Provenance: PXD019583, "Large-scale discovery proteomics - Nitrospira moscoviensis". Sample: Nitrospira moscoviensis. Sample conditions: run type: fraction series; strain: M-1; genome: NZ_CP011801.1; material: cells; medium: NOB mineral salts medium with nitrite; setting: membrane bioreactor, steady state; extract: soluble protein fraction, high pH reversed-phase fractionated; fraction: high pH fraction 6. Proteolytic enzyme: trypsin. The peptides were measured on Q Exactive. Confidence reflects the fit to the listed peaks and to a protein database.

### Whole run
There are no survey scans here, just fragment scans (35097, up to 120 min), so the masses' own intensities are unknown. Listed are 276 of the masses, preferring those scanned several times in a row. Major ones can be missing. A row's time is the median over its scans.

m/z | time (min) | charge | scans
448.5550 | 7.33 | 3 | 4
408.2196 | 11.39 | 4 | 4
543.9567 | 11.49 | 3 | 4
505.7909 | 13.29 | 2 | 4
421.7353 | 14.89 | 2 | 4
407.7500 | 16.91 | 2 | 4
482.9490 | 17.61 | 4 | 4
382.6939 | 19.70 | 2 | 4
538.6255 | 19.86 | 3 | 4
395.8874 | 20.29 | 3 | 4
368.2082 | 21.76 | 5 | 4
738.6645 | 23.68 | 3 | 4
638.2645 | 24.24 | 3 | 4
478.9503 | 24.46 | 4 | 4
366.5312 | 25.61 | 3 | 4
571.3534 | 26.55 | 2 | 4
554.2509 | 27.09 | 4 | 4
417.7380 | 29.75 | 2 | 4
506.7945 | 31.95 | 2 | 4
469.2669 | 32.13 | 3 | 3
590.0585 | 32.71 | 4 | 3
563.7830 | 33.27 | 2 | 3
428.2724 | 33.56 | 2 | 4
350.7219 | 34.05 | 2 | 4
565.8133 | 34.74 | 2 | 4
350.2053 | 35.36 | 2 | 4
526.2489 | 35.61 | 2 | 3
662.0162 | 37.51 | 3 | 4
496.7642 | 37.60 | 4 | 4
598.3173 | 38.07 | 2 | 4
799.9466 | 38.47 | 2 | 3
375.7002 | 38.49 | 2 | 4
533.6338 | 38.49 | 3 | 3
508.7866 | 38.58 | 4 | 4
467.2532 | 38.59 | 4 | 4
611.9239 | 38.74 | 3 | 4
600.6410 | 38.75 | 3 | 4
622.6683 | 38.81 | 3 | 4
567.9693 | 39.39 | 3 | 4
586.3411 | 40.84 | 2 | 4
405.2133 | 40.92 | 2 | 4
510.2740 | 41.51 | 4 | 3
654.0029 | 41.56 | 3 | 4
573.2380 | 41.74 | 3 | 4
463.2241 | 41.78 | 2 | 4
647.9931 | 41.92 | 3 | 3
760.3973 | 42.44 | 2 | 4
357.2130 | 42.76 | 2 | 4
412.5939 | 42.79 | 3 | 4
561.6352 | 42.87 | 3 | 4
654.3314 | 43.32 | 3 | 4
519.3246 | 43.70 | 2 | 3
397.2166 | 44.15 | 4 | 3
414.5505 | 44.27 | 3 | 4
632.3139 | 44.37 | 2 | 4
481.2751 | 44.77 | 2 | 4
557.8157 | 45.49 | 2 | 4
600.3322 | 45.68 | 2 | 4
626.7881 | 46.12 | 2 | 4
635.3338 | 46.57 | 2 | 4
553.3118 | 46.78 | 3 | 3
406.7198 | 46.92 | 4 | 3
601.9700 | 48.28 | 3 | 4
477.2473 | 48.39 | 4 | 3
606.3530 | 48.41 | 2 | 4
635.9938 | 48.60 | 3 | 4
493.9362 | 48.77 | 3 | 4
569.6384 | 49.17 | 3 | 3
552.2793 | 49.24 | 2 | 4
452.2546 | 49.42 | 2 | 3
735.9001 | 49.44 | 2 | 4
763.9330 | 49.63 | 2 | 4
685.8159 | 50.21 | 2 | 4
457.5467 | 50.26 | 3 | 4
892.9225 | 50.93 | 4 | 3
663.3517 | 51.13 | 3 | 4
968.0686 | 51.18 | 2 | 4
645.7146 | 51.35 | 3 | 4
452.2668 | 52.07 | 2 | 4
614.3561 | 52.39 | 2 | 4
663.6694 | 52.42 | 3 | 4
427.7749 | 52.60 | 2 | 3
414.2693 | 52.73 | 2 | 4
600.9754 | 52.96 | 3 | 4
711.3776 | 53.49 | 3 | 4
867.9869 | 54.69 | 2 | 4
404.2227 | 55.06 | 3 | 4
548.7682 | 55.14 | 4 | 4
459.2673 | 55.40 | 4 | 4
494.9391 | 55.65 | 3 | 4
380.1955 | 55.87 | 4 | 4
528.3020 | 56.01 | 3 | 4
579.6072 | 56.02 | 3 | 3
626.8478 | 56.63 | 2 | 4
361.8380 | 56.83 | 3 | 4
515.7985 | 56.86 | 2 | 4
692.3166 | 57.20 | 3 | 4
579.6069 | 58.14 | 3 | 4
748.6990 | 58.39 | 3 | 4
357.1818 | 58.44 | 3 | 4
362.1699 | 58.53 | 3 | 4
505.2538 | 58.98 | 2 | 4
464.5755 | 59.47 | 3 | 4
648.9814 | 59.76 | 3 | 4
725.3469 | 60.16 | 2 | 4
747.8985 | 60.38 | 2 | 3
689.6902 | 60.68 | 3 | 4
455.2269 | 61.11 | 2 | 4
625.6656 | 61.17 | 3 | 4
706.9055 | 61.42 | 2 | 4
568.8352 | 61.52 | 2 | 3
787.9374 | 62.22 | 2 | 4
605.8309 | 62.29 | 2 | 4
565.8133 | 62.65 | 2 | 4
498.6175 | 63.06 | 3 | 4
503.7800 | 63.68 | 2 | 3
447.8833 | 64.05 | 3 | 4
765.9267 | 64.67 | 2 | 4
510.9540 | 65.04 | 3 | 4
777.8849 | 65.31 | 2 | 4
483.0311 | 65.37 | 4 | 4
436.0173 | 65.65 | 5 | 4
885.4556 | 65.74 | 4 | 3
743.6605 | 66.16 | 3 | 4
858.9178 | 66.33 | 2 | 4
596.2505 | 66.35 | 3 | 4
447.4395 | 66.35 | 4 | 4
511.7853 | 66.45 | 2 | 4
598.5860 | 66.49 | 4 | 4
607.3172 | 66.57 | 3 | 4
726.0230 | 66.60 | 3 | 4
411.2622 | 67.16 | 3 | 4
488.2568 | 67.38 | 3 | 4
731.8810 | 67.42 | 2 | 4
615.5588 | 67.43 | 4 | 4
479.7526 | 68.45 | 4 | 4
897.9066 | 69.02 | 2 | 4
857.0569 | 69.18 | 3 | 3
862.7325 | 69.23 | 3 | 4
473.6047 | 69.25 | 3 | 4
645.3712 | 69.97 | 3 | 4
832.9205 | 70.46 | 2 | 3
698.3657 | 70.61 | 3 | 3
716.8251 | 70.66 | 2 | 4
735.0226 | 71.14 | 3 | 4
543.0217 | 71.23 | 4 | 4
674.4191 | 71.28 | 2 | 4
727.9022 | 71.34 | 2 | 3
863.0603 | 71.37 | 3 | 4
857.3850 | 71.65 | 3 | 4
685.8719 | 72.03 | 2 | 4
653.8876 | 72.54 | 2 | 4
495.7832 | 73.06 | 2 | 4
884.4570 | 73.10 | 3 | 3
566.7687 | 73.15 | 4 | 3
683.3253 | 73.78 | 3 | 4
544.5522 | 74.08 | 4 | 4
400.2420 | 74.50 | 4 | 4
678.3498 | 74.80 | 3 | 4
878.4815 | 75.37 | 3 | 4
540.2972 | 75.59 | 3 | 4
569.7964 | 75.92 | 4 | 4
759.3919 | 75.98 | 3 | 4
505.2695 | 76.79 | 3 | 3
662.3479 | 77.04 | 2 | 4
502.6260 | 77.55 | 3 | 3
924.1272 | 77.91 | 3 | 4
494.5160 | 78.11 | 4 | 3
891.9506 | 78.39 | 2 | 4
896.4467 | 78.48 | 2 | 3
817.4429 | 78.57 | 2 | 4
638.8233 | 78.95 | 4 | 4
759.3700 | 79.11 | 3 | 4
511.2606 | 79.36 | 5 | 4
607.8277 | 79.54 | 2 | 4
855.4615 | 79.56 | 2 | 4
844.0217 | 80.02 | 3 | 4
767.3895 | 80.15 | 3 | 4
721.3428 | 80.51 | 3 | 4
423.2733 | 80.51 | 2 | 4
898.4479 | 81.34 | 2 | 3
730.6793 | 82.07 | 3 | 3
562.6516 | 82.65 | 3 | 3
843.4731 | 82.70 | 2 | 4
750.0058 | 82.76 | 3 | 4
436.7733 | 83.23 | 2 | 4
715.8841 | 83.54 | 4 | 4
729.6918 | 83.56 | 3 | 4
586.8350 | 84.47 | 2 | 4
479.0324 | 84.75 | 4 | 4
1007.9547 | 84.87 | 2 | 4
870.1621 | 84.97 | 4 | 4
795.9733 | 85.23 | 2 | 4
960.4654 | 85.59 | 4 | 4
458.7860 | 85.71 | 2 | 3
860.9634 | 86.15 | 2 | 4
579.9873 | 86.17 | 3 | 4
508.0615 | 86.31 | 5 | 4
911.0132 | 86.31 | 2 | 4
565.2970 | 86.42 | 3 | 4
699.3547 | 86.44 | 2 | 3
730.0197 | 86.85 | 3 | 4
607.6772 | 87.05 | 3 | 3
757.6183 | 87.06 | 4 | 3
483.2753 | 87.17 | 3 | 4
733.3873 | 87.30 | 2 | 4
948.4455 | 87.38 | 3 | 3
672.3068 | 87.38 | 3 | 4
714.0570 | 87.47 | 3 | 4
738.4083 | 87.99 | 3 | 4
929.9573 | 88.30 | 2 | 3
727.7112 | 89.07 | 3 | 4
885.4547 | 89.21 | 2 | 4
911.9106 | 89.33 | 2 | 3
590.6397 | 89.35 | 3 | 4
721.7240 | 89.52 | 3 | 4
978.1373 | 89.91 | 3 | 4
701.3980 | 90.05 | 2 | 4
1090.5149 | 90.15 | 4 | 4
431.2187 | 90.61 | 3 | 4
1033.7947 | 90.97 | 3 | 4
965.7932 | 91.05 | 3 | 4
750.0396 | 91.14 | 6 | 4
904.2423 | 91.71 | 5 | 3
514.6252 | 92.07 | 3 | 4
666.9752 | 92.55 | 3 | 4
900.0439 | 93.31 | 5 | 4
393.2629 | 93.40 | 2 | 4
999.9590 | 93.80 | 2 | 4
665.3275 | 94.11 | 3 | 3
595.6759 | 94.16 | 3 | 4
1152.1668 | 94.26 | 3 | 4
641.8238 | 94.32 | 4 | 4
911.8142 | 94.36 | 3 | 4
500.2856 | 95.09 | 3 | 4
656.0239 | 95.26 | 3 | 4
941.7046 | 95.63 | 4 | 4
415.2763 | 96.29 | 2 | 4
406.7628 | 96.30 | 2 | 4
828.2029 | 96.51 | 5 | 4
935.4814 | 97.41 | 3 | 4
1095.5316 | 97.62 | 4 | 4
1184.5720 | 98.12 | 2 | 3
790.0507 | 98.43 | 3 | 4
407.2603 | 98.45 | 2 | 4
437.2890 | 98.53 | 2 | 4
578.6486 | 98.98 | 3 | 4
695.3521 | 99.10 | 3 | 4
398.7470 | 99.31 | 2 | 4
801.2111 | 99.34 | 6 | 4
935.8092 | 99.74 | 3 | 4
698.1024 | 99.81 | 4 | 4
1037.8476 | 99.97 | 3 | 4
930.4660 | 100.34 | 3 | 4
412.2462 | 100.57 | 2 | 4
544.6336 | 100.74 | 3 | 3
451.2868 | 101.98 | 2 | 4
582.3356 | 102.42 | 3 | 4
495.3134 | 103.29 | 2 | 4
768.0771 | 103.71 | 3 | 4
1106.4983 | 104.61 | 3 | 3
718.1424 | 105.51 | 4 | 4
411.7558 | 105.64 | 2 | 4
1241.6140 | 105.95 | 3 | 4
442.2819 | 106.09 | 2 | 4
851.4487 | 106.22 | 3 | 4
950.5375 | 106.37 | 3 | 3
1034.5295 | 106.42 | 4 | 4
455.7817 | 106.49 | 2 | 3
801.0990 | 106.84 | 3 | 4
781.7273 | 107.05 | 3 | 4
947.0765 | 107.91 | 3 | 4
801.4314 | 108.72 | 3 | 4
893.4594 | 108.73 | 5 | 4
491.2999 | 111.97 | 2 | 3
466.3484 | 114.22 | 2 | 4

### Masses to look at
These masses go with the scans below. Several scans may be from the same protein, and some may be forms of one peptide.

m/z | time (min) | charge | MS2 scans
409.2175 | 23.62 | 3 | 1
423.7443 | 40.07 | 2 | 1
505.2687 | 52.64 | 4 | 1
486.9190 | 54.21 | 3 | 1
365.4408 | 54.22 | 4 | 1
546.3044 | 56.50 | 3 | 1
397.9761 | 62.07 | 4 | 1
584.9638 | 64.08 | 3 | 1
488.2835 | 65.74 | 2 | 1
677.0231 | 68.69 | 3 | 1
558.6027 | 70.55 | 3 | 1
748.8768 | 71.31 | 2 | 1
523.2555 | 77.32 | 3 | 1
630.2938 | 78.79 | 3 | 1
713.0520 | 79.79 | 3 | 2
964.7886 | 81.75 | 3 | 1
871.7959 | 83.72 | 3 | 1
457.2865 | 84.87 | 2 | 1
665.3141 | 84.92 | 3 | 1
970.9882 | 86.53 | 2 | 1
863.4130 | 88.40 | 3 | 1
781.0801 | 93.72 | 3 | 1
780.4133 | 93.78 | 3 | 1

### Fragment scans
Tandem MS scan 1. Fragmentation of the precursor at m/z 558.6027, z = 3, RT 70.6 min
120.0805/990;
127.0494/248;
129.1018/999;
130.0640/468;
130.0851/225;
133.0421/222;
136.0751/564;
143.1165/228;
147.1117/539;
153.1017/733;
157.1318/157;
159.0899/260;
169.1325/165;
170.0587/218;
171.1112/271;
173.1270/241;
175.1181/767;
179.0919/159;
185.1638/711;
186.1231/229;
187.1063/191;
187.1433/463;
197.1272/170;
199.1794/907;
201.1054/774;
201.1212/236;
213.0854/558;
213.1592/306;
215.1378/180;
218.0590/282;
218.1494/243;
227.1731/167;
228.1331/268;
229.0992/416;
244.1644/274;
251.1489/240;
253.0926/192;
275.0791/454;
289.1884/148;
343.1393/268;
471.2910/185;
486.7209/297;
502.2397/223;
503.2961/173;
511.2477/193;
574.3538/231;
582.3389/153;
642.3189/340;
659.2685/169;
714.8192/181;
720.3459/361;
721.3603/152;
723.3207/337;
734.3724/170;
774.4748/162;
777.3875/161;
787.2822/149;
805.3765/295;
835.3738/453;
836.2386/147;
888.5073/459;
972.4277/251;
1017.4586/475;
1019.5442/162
Interpretation: C(+57.02)GGIVTIHDMWLDR picked at isotope +1
Certainty: good
Assigned peaks:
133.04 → a1
159.09 → W immonium
175.12 → y1
218.06 → b2
275.08 → b3
486.72 → y7++
720.35 → y5
835.37 → y6
972.43 → y7

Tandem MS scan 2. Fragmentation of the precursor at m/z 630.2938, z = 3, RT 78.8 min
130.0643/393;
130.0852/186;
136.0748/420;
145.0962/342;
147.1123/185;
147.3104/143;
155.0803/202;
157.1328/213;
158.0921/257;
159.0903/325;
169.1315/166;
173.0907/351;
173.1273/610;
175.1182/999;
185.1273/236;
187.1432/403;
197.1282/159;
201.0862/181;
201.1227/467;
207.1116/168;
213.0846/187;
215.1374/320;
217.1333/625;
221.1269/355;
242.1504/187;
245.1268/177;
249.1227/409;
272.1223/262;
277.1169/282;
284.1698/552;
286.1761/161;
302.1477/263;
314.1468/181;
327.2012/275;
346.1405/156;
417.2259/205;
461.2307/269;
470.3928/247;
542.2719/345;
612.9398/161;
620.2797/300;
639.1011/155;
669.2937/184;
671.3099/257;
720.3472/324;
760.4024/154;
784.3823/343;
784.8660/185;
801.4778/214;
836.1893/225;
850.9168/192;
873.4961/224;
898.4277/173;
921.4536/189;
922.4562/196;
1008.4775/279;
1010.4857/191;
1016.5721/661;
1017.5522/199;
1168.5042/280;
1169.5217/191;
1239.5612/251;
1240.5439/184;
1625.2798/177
Interpretation: ATFESLAC(+57.02)SHIEGYFR picked at isotope +1
Certainty: firm
Assigned peaks:
136.07 → Y immonium
145.10 → a2
155.08 → b2-H2O
158.09 → y1-NH3
173.09 → b2
175.12 → y1
302.15 → b3-H2O
461.23 → y7++
542.27 → y4
620.28 → y10++
671.31 → y5
720.35 → b7
784.87 → y13++
921.45 → y7
922.46 → y7 M+1
1008.48 → y8
1168.50 → y9
1239.56 → y10

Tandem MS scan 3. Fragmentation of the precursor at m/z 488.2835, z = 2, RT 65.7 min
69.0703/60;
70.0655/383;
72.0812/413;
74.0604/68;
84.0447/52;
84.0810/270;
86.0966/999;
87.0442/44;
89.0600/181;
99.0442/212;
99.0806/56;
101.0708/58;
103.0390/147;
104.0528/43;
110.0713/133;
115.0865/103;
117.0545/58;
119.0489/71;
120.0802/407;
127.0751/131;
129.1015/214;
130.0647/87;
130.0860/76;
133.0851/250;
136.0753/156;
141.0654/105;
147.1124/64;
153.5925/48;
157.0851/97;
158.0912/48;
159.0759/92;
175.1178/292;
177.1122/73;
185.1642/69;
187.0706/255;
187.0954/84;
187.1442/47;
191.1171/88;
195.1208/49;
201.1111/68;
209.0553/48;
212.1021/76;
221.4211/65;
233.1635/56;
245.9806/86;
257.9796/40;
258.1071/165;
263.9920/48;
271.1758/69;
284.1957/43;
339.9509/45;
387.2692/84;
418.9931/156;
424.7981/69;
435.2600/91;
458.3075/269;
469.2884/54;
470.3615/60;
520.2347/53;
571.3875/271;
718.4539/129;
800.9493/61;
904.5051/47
Interpretation: ADAFLAVLR
Certainty: firm
Assigned peaks:
72.08 → V immonium
86.10 → L/I immonium
120.08 → F immonium
158.09 → y1-NH3
159.08 → a2
175.12 → y1
187.07 → b2
258.11 → b3
271.18 → y2-NH3
284.20 → internal LAV
387.27 → y3
458.31 → y4
571.39 → y5
718.45 → y6

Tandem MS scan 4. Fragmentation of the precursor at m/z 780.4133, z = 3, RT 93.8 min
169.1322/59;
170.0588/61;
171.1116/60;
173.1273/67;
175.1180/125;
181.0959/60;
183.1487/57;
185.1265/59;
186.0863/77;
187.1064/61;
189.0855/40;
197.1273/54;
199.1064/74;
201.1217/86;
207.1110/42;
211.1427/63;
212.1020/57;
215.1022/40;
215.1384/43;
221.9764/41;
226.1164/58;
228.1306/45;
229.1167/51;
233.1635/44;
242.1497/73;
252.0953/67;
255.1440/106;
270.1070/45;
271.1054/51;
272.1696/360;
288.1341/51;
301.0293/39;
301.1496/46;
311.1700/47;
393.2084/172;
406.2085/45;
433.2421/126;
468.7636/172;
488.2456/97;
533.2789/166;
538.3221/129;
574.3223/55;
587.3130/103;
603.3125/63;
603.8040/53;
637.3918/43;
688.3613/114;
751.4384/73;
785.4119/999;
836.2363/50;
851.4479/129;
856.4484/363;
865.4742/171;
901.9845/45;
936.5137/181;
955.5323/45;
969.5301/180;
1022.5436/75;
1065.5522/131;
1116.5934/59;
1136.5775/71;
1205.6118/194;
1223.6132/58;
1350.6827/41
Interpretation: VPLLDVNNAEASFLAPTVSEPR
Certainty: good
Assigned peaks:
169.13 → a2
171.11 → internal PT-CO
173.13 → internal TV-CO
175.12 → y1
181.10 → internal PT-H2O
183.15 → internal PL-CO
185.13 → internal LA
186.09 → internal NA
187.11 → internal VS
197.13 → b2
199.11 → internal PT
201.12 → internal TV
211.14 → internal PL
215.10 → internal DV
229.12 → internal LD
255.14 → y2-NH3
272.17 → y2
393.21 → y7++
488.25 → y4
538.32 → b5
587.31 → y5
637.39 → b6
688.36 → y6
751.44 → b7
785.41 → y7
856.45 → y8
865.47 → b8
936.51 → b9
969.53 → y9
1065.55 → b10
1116.59 → y10
1136.58 → b11
1205.61 → b12-H2O
1223.61 → b12

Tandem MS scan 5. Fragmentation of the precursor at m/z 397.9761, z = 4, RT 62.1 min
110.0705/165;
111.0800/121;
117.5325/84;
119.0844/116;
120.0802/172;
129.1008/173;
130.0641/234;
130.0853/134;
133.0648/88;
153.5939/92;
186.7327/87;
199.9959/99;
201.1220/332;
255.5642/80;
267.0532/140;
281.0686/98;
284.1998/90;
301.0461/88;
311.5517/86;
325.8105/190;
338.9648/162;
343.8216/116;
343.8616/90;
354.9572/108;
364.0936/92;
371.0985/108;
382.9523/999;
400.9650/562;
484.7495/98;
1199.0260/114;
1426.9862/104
Interpretation: unknown

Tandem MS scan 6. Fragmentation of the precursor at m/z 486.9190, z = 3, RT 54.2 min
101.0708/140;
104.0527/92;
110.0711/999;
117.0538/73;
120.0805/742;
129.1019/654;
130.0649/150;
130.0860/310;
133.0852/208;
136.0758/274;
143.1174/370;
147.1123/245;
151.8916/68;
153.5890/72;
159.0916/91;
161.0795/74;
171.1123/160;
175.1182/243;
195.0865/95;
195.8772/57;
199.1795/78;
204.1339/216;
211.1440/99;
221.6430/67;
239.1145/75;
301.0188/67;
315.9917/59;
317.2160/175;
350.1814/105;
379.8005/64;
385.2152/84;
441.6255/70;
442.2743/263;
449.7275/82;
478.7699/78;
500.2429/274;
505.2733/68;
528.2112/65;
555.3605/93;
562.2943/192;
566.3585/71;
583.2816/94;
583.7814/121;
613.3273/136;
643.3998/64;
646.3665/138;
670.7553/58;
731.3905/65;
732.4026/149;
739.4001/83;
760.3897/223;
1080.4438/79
Interpretation: DRLDLFHGPNFK
Certainty: firm
Assigned peaks:
110.07 → H immonium
120.08 → F immonium
129.10 → y1-H2O
130.09 → y1-NH3
147.11 → y1
195.09 → internal HG
350.18 → y6++
385.22 → b3
500.24 → b4
505.27 → y4
562.29 → y5
583.28 → b10++
583.78 → b10++ M+1
613.33 → b5
732.40 → a6
760.39 → b6

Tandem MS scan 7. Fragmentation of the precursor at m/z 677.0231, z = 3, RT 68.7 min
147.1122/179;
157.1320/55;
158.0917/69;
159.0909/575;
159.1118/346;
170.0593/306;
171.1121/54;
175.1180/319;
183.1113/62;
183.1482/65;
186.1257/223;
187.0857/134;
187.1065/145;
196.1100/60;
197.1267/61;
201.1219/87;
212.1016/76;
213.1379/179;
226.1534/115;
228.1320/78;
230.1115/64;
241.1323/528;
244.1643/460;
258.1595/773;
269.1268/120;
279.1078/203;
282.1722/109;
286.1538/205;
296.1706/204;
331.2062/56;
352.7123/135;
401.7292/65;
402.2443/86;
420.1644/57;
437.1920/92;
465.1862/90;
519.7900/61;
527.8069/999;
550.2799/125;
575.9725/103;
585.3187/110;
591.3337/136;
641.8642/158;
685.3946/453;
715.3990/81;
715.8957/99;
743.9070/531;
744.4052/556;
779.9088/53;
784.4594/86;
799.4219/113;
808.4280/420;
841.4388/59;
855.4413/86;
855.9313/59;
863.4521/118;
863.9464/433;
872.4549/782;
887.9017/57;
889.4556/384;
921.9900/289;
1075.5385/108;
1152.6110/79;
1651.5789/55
Interpretation: WVQEGFLDNRVPGTVVGR
Certainty: firm
Assigned peaks:
158.09 → y1-NH3
159.09 → W immonium
175.12 → y1
183.11 → internal TV-H2O
197.13 → internal VP
201.12 → internal TV
228.13 → internal VQ
258.16 → a2
286.15 → b2
331.21 → y3
527.81 → y10++
585.32 → y11++
641.86 → y12++
685.39 → y7
715.40 → y13++
715.90 → y13++ M+1
743.91 → y14++
744.41 → y14++ M+1
784.46 → y8
799.42 → y15-H2O++
808.43 → y15++
863.45 → y16-H2O++
863.95 → y16-NH3++
872.45 → y16++
921.99 → y17++
1152.61 → y11-NH3

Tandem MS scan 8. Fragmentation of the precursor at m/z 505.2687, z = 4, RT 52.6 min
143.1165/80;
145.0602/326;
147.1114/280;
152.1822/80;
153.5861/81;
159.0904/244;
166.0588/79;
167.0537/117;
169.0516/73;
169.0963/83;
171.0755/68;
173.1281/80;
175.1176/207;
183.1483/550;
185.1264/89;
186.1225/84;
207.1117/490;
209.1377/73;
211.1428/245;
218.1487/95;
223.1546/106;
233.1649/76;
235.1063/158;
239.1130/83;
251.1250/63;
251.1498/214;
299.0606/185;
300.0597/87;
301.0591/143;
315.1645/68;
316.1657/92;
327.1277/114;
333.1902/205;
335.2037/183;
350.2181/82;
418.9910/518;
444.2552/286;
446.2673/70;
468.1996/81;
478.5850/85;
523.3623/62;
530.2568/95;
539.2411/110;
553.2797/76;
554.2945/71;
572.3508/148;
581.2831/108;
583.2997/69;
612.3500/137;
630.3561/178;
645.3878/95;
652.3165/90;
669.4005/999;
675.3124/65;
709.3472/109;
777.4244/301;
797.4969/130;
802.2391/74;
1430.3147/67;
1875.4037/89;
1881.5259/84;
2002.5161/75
Interpretation: SGAGC(+57.02)IHIPNDVKPGGGLLR
Certainty: good
Assigned peaks:
145.06 → b2
175.12 → y1
327.13 → internal PND
335.20 → y7++
468.20 → internal GC(+57.02)IH
554.29 → internal PNDVK
572.35 → y6
669.40 → y7
797.50 → y8

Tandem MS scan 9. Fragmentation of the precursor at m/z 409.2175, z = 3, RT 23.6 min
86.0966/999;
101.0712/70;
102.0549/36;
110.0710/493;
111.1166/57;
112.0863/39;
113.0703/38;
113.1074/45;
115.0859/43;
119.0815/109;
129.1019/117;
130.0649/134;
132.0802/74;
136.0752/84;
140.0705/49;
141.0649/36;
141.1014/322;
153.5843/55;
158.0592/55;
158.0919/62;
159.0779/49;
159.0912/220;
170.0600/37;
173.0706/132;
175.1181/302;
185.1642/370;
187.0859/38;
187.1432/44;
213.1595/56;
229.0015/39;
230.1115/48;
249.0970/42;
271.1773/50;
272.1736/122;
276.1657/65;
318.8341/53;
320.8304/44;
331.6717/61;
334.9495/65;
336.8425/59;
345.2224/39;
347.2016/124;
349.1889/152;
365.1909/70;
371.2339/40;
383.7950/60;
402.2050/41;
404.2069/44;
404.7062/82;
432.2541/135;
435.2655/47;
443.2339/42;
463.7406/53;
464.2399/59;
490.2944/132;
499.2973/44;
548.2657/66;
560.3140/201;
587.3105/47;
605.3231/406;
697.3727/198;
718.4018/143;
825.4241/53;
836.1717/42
Interpretation: LWTQHQSGLR
Certainty: firm
Assigned peaks:
86.10 → L/I immonium
101.07 → Q immonium
110.07 → H immonium
112.09 → R-NH3 immonium
158.09 → y1-NH3
159.09 → W immonium
175.12 → y1
230.11 → internal TQ
271.18 → y2-NH3
272.17 → a2
345.22 → y3
349.19 → y6++
404.71 → y7-NH3++
432.25 → y4
463.74 → y8++
464.24 → y8++ M+1
548.27 → y9-NH3++
560.31 → y5
697.37 → y6
825.42 → y7

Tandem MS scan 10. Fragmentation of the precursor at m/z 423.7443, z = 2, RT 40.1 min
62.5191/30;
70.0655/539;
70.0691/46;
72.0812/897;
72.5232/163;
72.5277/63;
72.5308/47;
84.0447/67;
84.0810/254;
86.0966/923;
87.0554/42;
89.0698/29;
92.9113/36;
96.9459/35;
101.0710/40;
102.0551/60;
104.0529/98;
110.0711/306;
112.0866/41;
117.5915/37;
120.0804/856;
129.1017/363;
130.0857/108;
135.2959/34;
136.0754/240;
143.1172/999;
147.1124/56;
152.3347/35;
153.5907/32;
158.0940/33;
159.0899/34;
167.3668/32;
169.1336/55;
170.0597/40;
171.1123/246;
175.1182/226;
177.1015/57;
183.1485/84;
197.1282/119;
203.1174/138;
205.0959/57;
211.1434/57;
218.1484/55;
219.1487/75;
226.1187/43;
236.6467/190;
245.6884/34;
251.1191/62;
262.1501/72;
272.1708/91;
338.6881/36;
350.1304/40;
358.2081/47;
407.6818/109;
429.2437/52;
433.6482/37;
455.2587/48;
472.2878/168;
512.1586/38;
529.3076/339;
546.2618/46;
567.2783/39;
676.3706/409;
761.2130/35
Interpretation: AVFGPLSR
Certainty: firm
Assigned peaks:
70.07 → P immonium
72.08 → V immonium
86.10 → L/I immonium
112.09 → R-NH3 immonium
120.08 → F immonium
143.12 → a2
158.09 → y1-NH3
171.11 → b2
175.12 → y1
177.10 → internal FG-CO
183.15 → internal PL-CO
205.10 → internal FG
211.14 → internal PL
236.65 → y4++
262.15 → y2
338.69 → y6++
358.21 → y3-NH3
455.26 → y4-NH3
472.29 → y4
529.31 → y5
676.37 → y6

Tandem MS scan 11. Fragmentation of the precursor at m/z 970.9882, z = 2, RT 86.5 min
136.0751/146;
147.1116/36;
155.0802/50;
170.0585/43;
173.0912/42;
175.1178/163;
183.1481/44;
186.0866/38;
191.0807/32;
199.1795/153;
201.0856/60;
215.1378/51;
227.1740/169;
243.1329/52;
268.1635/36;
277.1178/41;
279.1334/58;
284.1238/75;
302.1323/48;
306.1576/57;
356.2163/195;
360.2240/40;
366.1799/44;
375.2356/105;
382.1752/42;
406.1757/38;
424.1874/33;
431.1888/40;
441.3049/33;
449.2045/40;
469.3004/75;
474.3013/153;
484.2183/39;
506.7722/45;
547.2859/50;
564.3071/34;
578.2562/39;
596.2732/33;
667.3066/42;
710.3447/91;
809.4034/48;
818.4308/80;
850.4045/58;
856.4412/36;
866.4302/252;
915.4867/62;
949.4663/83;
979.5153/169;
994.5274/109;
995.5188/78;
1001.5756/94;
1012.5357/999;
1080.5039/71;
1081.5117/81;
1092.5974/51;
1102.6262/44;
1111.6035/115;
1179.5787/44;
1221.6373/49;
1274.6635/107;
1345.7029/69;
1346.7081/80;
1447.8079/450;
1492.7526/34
Interpretation: ATEFFAYVPPGTADSVLR
Certainty: firm
Assigned peaks:
136.08 → Y immonium
155.08 → b2-H2O
173.09 → b2
175.12 → y1
277.12 → internal EF
284.12 → b3-H2O
302.13 → b3
366.18 → internal FFA
382.18 → internal FAY
406.18 → internal EFF-H2O
424.19 → internal EFF
431.19 → b4-H2O
449.20 → b4
474.30 → y4
506.77 → y10++
578.26 → b5-H2O
596.27 → b5
667.31 → b6
818.43 → y8
915.49 → y9
994.53 → y10-H2O
995.52 → y10-NH3
1012.54 → y10
1111.60 → y11
1274.66 → y12
1345.70 → y13
1346.71 → y13 M+1
Apparently also in the isolation window: LIQHGDADVMVAGGAEAAVTPLGVAGFAAAK (3+, m/z 969.83): y1 147.11, b2 227.17, y4 360.22, y6 564.31, b8 850.40, b9 949.47, y11 1001.58, b10 1080.50, y12 1102.63, b11 1179.58

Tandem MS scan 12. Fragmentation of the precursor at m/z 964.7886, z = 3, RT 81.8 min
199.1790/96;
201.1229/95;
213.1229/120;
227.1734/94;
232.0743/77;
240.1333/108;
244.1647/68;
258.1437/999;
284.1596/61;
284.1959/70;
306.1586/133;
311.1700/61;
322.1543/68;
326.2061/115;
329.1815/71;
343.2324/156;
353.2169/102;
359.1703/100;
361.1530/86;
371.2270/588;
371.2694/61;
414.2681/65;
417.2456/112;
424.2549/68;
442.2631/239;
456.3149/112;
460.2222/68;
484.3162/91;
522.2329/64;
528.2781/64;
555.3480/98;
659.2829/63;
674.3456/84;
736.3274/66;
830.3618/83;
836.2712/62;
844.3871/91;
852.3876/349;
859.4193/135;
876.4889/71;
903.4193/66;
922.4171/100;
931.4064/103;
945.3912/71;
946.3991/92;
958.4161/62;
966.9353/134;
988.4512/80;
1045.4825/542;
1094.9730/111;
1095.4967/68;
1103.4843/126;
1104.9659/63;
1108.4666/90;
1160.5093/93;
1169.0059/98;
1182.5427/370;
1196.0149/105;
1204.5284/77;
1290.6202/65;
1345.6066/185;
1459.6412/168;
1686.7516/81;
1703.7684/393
Interpretation: not identified

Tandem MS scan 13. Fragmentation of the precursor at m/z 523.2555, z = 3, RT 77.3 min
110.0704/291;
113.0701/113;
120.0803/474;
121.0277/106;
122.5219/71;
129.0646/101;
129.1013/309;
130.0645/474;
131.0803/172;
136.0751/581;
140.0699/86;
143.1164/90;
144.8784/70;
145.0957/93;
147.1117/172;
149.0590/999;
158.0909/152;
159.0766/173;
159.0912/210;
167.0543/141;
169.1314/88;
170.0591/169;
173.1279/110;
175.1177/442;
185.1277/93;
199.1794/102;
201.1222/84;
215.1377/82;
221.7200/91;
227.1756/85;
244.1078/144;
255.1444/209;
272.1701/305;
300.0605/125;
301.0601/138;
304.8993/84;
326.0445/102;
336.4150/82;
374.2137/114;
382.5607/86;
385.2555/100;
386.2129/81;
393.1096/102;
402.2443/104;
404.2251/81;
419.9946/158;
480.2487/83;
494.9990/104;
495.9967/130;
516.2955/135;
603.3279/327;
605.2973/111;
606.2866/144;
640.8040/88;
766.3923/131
Interpretation: GTGWVTAEYSMLPR
Certainty: firm
Assigned peaks:
131.08 → a2
136.08 → Y immonium
158.09 → y1-NH3
159.08 → b2
159.09 → W immonium
175.12 → y1
255.14 → y2-NH3
272.17 → y2
385.26 → y3
516.30 → y4
603.33 → y5
766.39 → y6

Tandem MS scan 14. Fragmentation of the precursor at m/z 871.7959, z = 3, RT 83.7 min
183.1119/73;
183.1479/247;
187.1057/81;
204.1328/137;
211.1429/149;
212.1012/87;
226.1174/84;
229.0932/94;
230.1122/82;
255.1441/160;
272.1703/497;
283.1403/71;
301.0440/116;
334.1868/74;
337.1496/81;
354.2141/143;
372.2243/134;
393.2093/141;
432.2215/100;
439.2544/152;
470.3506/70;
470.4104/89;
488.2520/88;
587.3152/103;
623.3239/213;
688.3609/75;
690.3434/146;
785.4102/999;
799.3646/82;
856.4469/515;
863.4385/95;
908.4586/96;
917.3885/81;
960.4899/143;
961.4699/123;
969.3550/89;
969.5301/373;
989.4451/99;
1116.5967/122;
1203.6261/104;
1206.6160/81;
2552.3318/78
Interpretation: GSKVPLLDVNNAEASFLAPTVSEPR picked at isotope +2
Certainty: good
Assigned peaks:
183.15 → internal PL-CO
187.11 → internal VS
211.14 → internal PL
229.09 → internal NN
255.14 → b3-H2O
272.17 → y2
354.21 → b4-H2O
372.22 → b4
393.21 → y7++
439.25 → internal PLLD
587.32 → y5
688.36 → y6
785.41 → y7
856.45 → y8
969.53 → y9
1116.60 → y10
1203.63 → y11

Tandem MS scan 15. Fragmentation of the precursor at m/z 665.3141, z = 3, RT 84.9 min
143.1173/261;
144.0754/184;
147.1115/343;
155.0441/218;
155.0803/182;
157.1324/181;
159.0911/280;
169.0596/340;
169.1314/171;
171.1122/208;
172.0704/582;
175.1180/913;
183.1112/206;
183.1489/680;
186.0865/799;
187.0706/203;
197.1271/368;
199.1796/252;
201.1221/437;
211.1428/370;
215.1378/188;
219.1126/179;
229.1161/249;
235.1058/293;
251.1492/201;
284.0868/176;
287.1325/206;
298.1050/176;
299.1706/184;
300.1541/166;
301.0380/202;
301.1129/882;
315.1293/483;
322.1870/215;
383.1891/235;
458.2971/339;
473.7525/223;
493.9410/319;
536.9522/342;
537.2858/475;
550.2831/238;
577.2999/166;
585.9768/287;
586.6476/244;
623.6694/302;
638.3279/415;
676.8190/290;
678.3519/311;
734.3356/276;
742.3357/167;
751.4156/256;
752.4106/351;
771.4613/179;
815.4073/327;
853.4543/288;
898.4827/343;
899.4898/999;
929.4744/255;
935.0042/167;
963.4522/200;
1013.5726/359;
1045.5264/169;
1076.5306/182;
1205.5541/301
Interpretation: NGEIIDFEFNHNELFR
Certainty: firm
Assigned peaks:
144.08 → a2
155.04 → b2-NH3
172.07 → b2
175.12 → y1
284.09 → b3-NH3
300.15 → internal GEI
301.11 → b3
322.19 → y2
676.82 → y10++
678.35 → y5
734.34 → y11++
815.41 → y6
929.47 → y7
1076.53 → y8
1205.55 → y9

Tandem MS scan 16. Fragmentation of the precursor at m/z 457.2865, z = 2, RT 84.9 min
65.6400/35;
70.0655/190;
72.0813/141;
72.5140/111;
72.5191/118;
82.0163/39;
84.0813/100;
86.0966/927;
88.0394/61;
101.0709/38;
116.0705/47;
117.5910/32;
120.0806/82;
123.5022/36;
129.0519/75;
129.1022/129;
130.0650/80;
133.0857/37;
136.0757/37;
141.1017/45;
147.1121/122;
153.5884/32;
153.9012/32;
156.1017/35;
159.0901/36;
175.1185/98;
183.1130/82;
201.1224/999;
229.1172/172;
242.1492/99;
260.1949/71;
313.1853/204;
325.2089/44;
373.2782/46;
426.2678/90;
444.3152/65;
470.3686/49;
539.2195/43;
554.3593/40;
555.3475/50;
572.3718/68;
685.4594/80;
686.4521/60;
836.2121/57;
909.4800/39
Interpretation: DLLQALLK
Certainty: firm
Assigned peaks:
84.08 → K-NH3 immonium
86.10 → L/I immonium
88.04 → a1
101.07 → Q immonium
129.10 → y1-H2O
147.11 → y1
201.12 → a2
229.12 → b2
242.15 → internal LQ
260.19 → y2
313.19 → internal LQA
373.28 → y3
426.27 → internal LLQA
444.32 → y4
555.35 → y5-NH3
572.37 → y5
685.46 → y6

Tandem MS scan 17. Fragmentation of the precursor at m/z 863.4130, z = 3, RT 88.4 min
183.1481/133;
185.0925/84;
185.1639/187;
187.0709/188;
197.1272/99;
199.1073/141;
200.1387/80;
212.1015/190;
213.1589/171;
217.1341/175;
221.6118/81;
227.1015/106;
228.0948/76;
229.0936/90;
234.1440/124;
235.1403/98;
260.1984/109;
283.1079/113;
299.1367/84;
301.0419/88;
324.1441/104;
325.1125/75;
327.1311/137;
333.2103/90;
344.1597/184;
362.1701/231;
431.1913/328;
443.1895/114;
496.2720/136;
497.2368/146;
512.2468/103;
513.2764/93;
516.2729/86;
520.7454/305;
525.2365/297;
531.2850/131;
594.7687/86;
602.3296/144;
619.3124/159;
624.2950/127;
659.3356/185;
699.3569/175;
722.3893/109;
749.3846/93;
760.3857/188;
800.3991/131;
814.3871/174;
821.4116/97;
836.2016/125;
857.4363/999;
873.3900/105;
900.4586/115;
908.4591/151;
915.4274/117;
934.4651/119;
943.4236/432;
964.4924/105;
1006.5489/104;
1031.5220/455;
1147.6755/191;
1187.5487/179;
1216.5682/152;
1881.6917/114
Interpretation: LVWHYDEPFADSSAIPTYYVSK
Certainty: firm
Assigned peaks:
185.16 → a2
213.16 → b2
234.14 → y2
333.21 → y3
344.16 → internal PTY-H2O
362.17 → internal PTY
431.19 → internal PFAD
496.27 → y4
520.75 → b8++
659.34 → y5
699.36 → b5
760.39 → y6
814.39 → b6
857.44 → y7
915.43 → a7
943.42 → b7
1187.55 → b9

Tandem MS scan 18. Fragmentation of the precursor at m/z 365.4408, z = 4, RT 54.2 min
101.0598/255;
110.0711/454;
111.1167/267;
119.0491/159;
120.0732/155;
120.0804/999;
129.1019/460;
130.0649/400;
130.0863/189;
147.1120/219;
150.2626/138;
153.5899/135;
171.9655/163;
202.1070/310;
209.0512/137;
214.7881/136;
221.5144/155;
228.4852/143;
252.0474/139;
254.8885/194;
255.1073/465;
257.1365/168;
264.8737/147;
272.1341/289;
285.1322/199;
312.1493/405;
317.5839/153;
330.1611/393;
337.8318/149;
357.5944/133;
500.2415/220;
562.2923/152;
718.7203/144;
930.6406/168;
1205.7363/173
Same neutral mass as scan 6, in a different charge state and at about the same time. Shared peaks include scan 6's b4, y1 and y5.
Interpretation: DRLDLFHGPNFK
Certainty: good
Assigned peaks:
110.07 → H immonium
120.08 → F immonium
129.10 → y1-H2O
130.09 → y1-NH3
147.11 → y1
255.11 → b2-NH3
272.13 → b2
500.24 → b4
562.29 → y5

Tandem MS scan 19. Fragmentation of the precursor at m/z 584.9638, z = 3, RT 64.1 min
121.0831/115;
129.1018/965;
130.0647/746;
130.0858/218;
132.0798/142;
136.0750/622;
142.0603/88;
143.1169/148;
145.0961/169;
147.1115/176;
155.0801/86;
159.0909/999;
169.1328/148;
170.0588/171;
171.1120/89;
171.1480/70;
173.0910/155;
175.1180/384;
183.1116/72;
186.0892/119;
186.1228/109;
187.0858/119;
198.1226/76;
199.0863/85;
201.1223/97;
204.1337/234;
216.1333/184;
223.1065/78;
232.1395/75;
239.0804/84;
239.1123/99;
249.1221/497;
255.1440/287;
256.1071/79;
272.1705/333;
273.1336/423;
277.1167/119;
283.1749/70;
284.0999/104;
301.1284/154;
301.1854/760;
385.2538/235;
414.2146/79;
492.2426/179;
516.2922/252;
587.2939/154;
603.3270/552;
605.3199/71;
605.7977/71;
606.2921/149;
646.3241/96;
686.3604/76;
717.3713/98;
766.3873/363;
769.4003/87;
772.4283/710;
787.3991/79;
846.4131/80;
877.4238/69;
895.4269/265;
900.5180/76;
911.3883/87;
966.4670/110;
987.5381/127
Relative to scan 13, this peptide measures about 185.12 Da heavier. The peaks in common include scan 13's y1, y2, y3, y4, y5 and y6.
Interpretation: GKGTGWVTAEYSMLPR
Certainty: good
Assigned peaks:
136.08 → Y immonium
159.09 → W immonium
175.12 → y1
186.12 → b2
255.14 → y2-NH3
272.17 → y2
385.25 → y3
516.29 → y4
587.29 → b6
603.33 → y5
686.36 → b7
766.39 → y6
769.40 → b8-H2O
787.40 → b8
877.42 → y7-H2O
895.43 → y7
966.47 → y8

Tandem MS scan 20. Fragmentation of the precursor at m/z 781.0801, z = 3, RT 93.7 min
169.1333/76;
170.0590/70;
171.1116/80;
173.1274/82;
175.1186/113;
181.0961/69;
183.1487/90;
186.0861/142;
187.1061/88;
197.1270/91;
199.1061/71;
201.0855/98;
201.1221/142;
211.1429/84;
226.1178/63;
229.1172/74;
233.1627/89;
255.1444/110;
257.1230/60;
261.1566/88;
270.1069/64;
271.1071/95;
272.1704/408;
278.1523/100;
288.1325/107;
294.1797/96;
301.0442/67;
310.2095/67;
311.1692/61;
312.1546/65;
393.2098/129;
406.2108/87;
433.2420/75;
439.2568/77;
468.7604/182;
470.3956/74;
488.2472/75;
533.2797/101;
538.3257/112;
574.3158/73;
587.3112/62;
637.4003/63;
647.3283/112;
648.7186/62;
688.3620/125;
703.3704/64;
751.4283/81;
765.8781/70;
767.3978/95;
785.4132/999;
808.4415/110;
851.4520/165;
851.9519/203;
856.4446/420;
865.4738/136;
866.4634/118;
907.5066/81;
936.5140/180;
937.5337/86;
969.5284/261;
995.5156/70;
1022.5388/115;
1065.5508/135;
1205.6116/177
Interpretation: VPLLDVNNAEASFLAPTVSEPR picked at isotope +2
Certainty: firm
Assigned peaks:
169.13 → a2
171.11 → internal PT-CO
173.13 → internal TV-CO
175.12 → y1
181.10 → internal PT-H2O
183.15 → internal PL-CO
186.09 → internal NA
187.11 → internal VS
197.13 → b2
199.11 → internal PT
201.09 → internal AE
201.12 → internal TV
211.14 → internal PL
229.12 → internal LD
233.16 → internal FL-CO
255.14 → y2-NH3
261.16 → internal FL
272.17 → y2
310.21 → b3
393.21 → y7++
488.25 → y4
538.33 → b5
587.31 → y5
637.40 → b6
688.36 → y6
751.43 → b7
767.40 → y7-H2O
785.41 → y7
856.44 → y8
865.47 → b8
936.51 → b9
969.53 → y9
1065.55 → b10
1205.61 → b12-H2O

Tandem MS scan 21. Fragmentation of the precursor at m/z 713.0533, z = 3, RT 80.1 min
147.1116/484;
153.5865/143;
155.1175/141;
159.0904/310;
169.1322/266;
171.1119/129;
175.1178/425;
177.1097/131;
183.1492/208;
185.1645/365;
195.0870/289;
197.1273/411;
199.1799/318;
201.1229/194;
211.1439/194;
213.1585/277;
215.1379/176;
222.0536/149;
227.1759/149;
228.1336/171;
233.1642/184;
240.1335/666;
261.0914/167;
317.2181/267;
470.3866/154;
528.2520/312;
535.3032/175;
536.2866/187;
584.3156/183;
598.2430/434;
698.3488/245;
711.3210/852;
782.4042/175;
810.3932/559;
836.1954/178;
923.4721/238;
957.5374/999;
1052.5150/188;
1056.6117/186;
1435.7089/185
Interpretation: HGNSMALVIEKPVMEAIGIK
Certainty: good
Assigned peaks:
147.11 → y1
195.09 → b2
317.22 → y3
598.24 → b6
711.32 → b7
810.39 → b8
923.47 → b9
957.54 → y9
1052.52 → b10

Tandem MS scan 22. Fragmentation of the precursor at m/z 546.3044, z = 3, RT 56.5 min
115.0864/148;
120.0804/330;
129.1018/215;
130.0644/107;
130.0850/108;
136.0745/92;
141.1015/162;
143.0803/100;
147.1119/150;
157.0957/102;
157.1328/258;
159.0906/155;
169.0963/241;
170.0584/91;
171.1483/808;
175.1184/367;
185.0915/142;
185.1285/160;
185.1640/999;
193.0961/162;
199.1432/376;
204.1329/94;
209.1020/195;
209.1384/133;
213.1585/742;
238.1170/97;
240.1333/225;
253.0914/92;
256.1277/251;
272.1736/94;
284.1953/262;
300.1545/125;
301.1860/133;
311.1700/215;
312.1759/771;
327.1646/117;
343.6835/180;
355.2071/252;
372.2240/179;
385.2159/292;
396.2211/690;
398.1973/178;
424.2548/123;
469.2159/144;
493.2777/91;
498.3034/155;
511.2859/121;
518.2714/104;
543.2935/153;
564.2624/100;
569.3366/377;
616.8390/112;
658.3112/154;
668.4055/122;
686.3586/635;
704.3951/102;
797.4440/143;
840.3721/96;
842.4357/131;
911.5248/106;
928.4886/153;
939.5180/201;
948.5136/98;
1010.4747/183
Interpretation: VVSPAAALLEPAYHAK
Certainty: good
Assigned peaks:
129.10 → y1-H2O
130.09 → y1-NH3
136.07 → Y immonium
147.11 → y1
171.15 → a2
199.14 → b2
238.12 → internal SPA-H2O
240.13 → internal PAA
256.13 → internal SPA
311.17 → internal PAAA
327.16 → internal SPAA
343.68 → y6++
355.21 → y3
424.25 → internal PAAAL
469.22 → internal PAYH
518.27 → y4
686.36 → y6
928.49 → y8

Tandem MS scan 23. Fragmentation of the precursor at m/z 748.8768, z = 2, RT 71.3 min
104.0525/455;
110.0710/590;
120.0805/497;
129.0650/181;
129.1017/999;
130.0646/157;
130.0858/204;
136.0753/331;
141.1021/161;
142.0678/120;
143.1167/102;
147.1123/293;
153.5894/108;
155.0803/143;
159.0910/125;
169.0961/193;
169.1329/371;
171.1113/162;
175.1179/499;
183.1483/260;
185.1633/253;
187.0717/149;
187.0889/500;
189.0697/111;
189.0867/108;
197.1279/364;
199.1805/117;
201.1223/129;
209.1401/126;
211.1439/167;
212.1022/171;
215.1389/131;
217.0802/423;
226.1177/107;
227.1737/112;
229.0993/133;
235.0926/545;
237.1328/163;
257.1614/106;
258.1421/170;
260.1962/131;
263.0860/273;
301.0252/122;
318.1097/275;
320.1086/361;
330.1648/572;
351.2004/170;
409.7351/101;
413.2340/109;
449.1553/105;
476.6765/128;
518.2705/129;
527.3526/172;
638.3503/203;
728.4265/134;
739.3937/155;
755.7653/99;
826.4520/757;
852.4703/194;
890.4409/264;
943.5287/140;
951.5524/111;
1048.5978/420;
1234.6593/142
Interpretation: MMGEPVITSSIGFK
Certainty: firm
Assigned peaks:
104.05 → M immonium
120.08 → F immonium
129.10 → y1-H2O
130.09 → y1-NH3
147.11 → y1
235.09 → a2
258.14 → internal SIG
263.09 → b2
318.11 → internal MGE
320.11 → b3
351.20 → y3
449.16 → b4
638.35 → y6
739.39 → y7
852.47 → y8
951.55 → y9
1048.60 → y10
1234.66 → y12

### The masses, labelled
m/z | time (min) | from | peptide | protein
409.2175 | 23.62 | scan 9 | LWTQHQSGLR | asparagine synthase (glutamine-hydrolyzing) (A0A0K2GFQ5)
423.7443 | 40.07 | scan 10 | AVFGPLSR | asparagine synthase (glutamine-hydrolyzing) (A0A0K2GFQ5)
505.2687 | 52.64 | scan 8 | SGAGC(+57.02)IHIPNDVKPGGGLLR | Phosphohistidine phosphatase SixA (A0A0K2GC44)
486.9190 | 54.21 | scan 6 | DRLDLFHGPNFK | Putative Mannosyltransferase (A0A0K2GG51)
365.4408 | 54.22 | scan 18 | DRLDLFHGPNFK | Putative Mannosyltransferase (A0A0K2GG51)
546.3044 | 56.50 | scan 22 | VVSPAAALLEPAYHAK | histidine kinase (A0A0K2G9Q6)
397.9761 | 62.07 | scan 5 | unknown | -
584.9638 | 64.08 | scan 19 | GKGTGWVTAEYSMLPR | rph
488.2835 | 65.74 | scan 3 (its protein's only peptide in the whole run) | ADAFLAVLR | HPr kinase (A0A0K2GD44) (rests on one peptide)
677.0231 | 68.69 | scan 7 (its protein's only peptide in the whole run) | WVQEGFLDNRVPGTVVGR | Uncharacterized protein (A0A0K2G9K0) (rests on one peptide)
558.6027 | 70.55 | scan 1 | C(+57.02)GGIVTIHDMWLDR picked at isotope +1 | Putative Mannosyltransferase (A0A0K2GG51)
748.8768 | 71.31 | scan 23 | MMGEPVITSSIGFK | asparagine synthase (glutamine-hydrolyzing) (A0A0K2GFQ5)
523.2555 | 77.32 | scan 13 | GTGWVTAEYSMLPR | rph
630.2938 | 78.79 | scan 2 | ATFESLAC(+57.02)SHIEGYFR picked at isotope +1 | asparagine synthase (glutamine-hydrolyzing) (A0A0K2GFQ5)
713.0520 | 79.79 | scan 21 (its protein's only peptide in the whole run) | HGNSMALVIEKPVMEAIGIK | SpoVT-AbrB domain-containing protein (A0A0K2G9Q7) (rests on one peptide)
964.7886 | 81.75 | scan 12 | unknown | -
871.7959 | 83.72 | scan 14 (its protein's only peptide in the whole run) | GSKVPLLDVNNAEASFLAPTVSEPR picked at isotope +2 | PKD/Chitinase domain-containing protein (A0A0K2GGH1) (rests on one peptide)
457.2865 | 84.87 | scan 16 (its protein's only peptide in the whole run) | DLLQALLK | Putative Guanyl-specific ribonuclease Sa3 (A0A0K2GJ64) (rests on one peptide)
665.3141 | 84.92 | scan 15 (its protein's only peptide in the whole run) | NGEIIDFEFNHNELFR | CMP/dCMP-type deaminase domain-containing protein (A0A0K2G9Z9) (rests on one peptide)
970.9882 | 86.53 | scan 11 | ATEFFAYVPPGTADSVLR | Putative Mannosyltransferase (A0A0K2GG51)
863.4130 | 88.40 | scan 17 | LVWHYDEPFADSSAIPTYYVSK | asparagine synthase (glutamine-hydrolyzing) (A0A0K2GFQ5)
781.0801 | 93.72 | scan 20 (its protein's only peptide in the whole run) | VPLLDVNNAEASFLAPTVSEPR picked at isotope +2 | PKD/Chitinase domain-containing protein (A0A0K2GGH1) (rests on one peptide)
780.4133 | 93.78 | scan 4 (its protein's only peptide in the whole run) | VPLLDVNNAEASFLAPTVSEPR | PKD/Chitinase domain-containing protein (A0A0K2GGH1) (rests on one peptide)

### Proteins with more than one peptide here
- Scans 1, 6, 11 and 18: 3 peptides of Putative Mannosyltransferase (NITMOv2_3519, A0A0K2GG51). These scans cover residues 34-51, 78-89 and 96-109 of its 372 residues.
- Scans 2, 9, 10, 17 and 23: 5 peptides of asparagine synthase (glutamine-hydrolyzing) (NITMOv2_3394, A0A0K2GFQ5). These scans cover residues 278-291, 328-349, 394-401, 417-432 and 595-604 of its 628 residues.
- Scans 4, 14 and 20: 2 peptides of PKD/Chitinase domain-containing protein (NITMOv2_3663, A0A0K2GGH1). These scans cover residues 320-344 of its 371 residues.
- Scans 13 and 19: 2 peptides of Ribonuclease PH (rph, A0A0K2GCU8). These scans cover residues 60-75 of its 247 residues.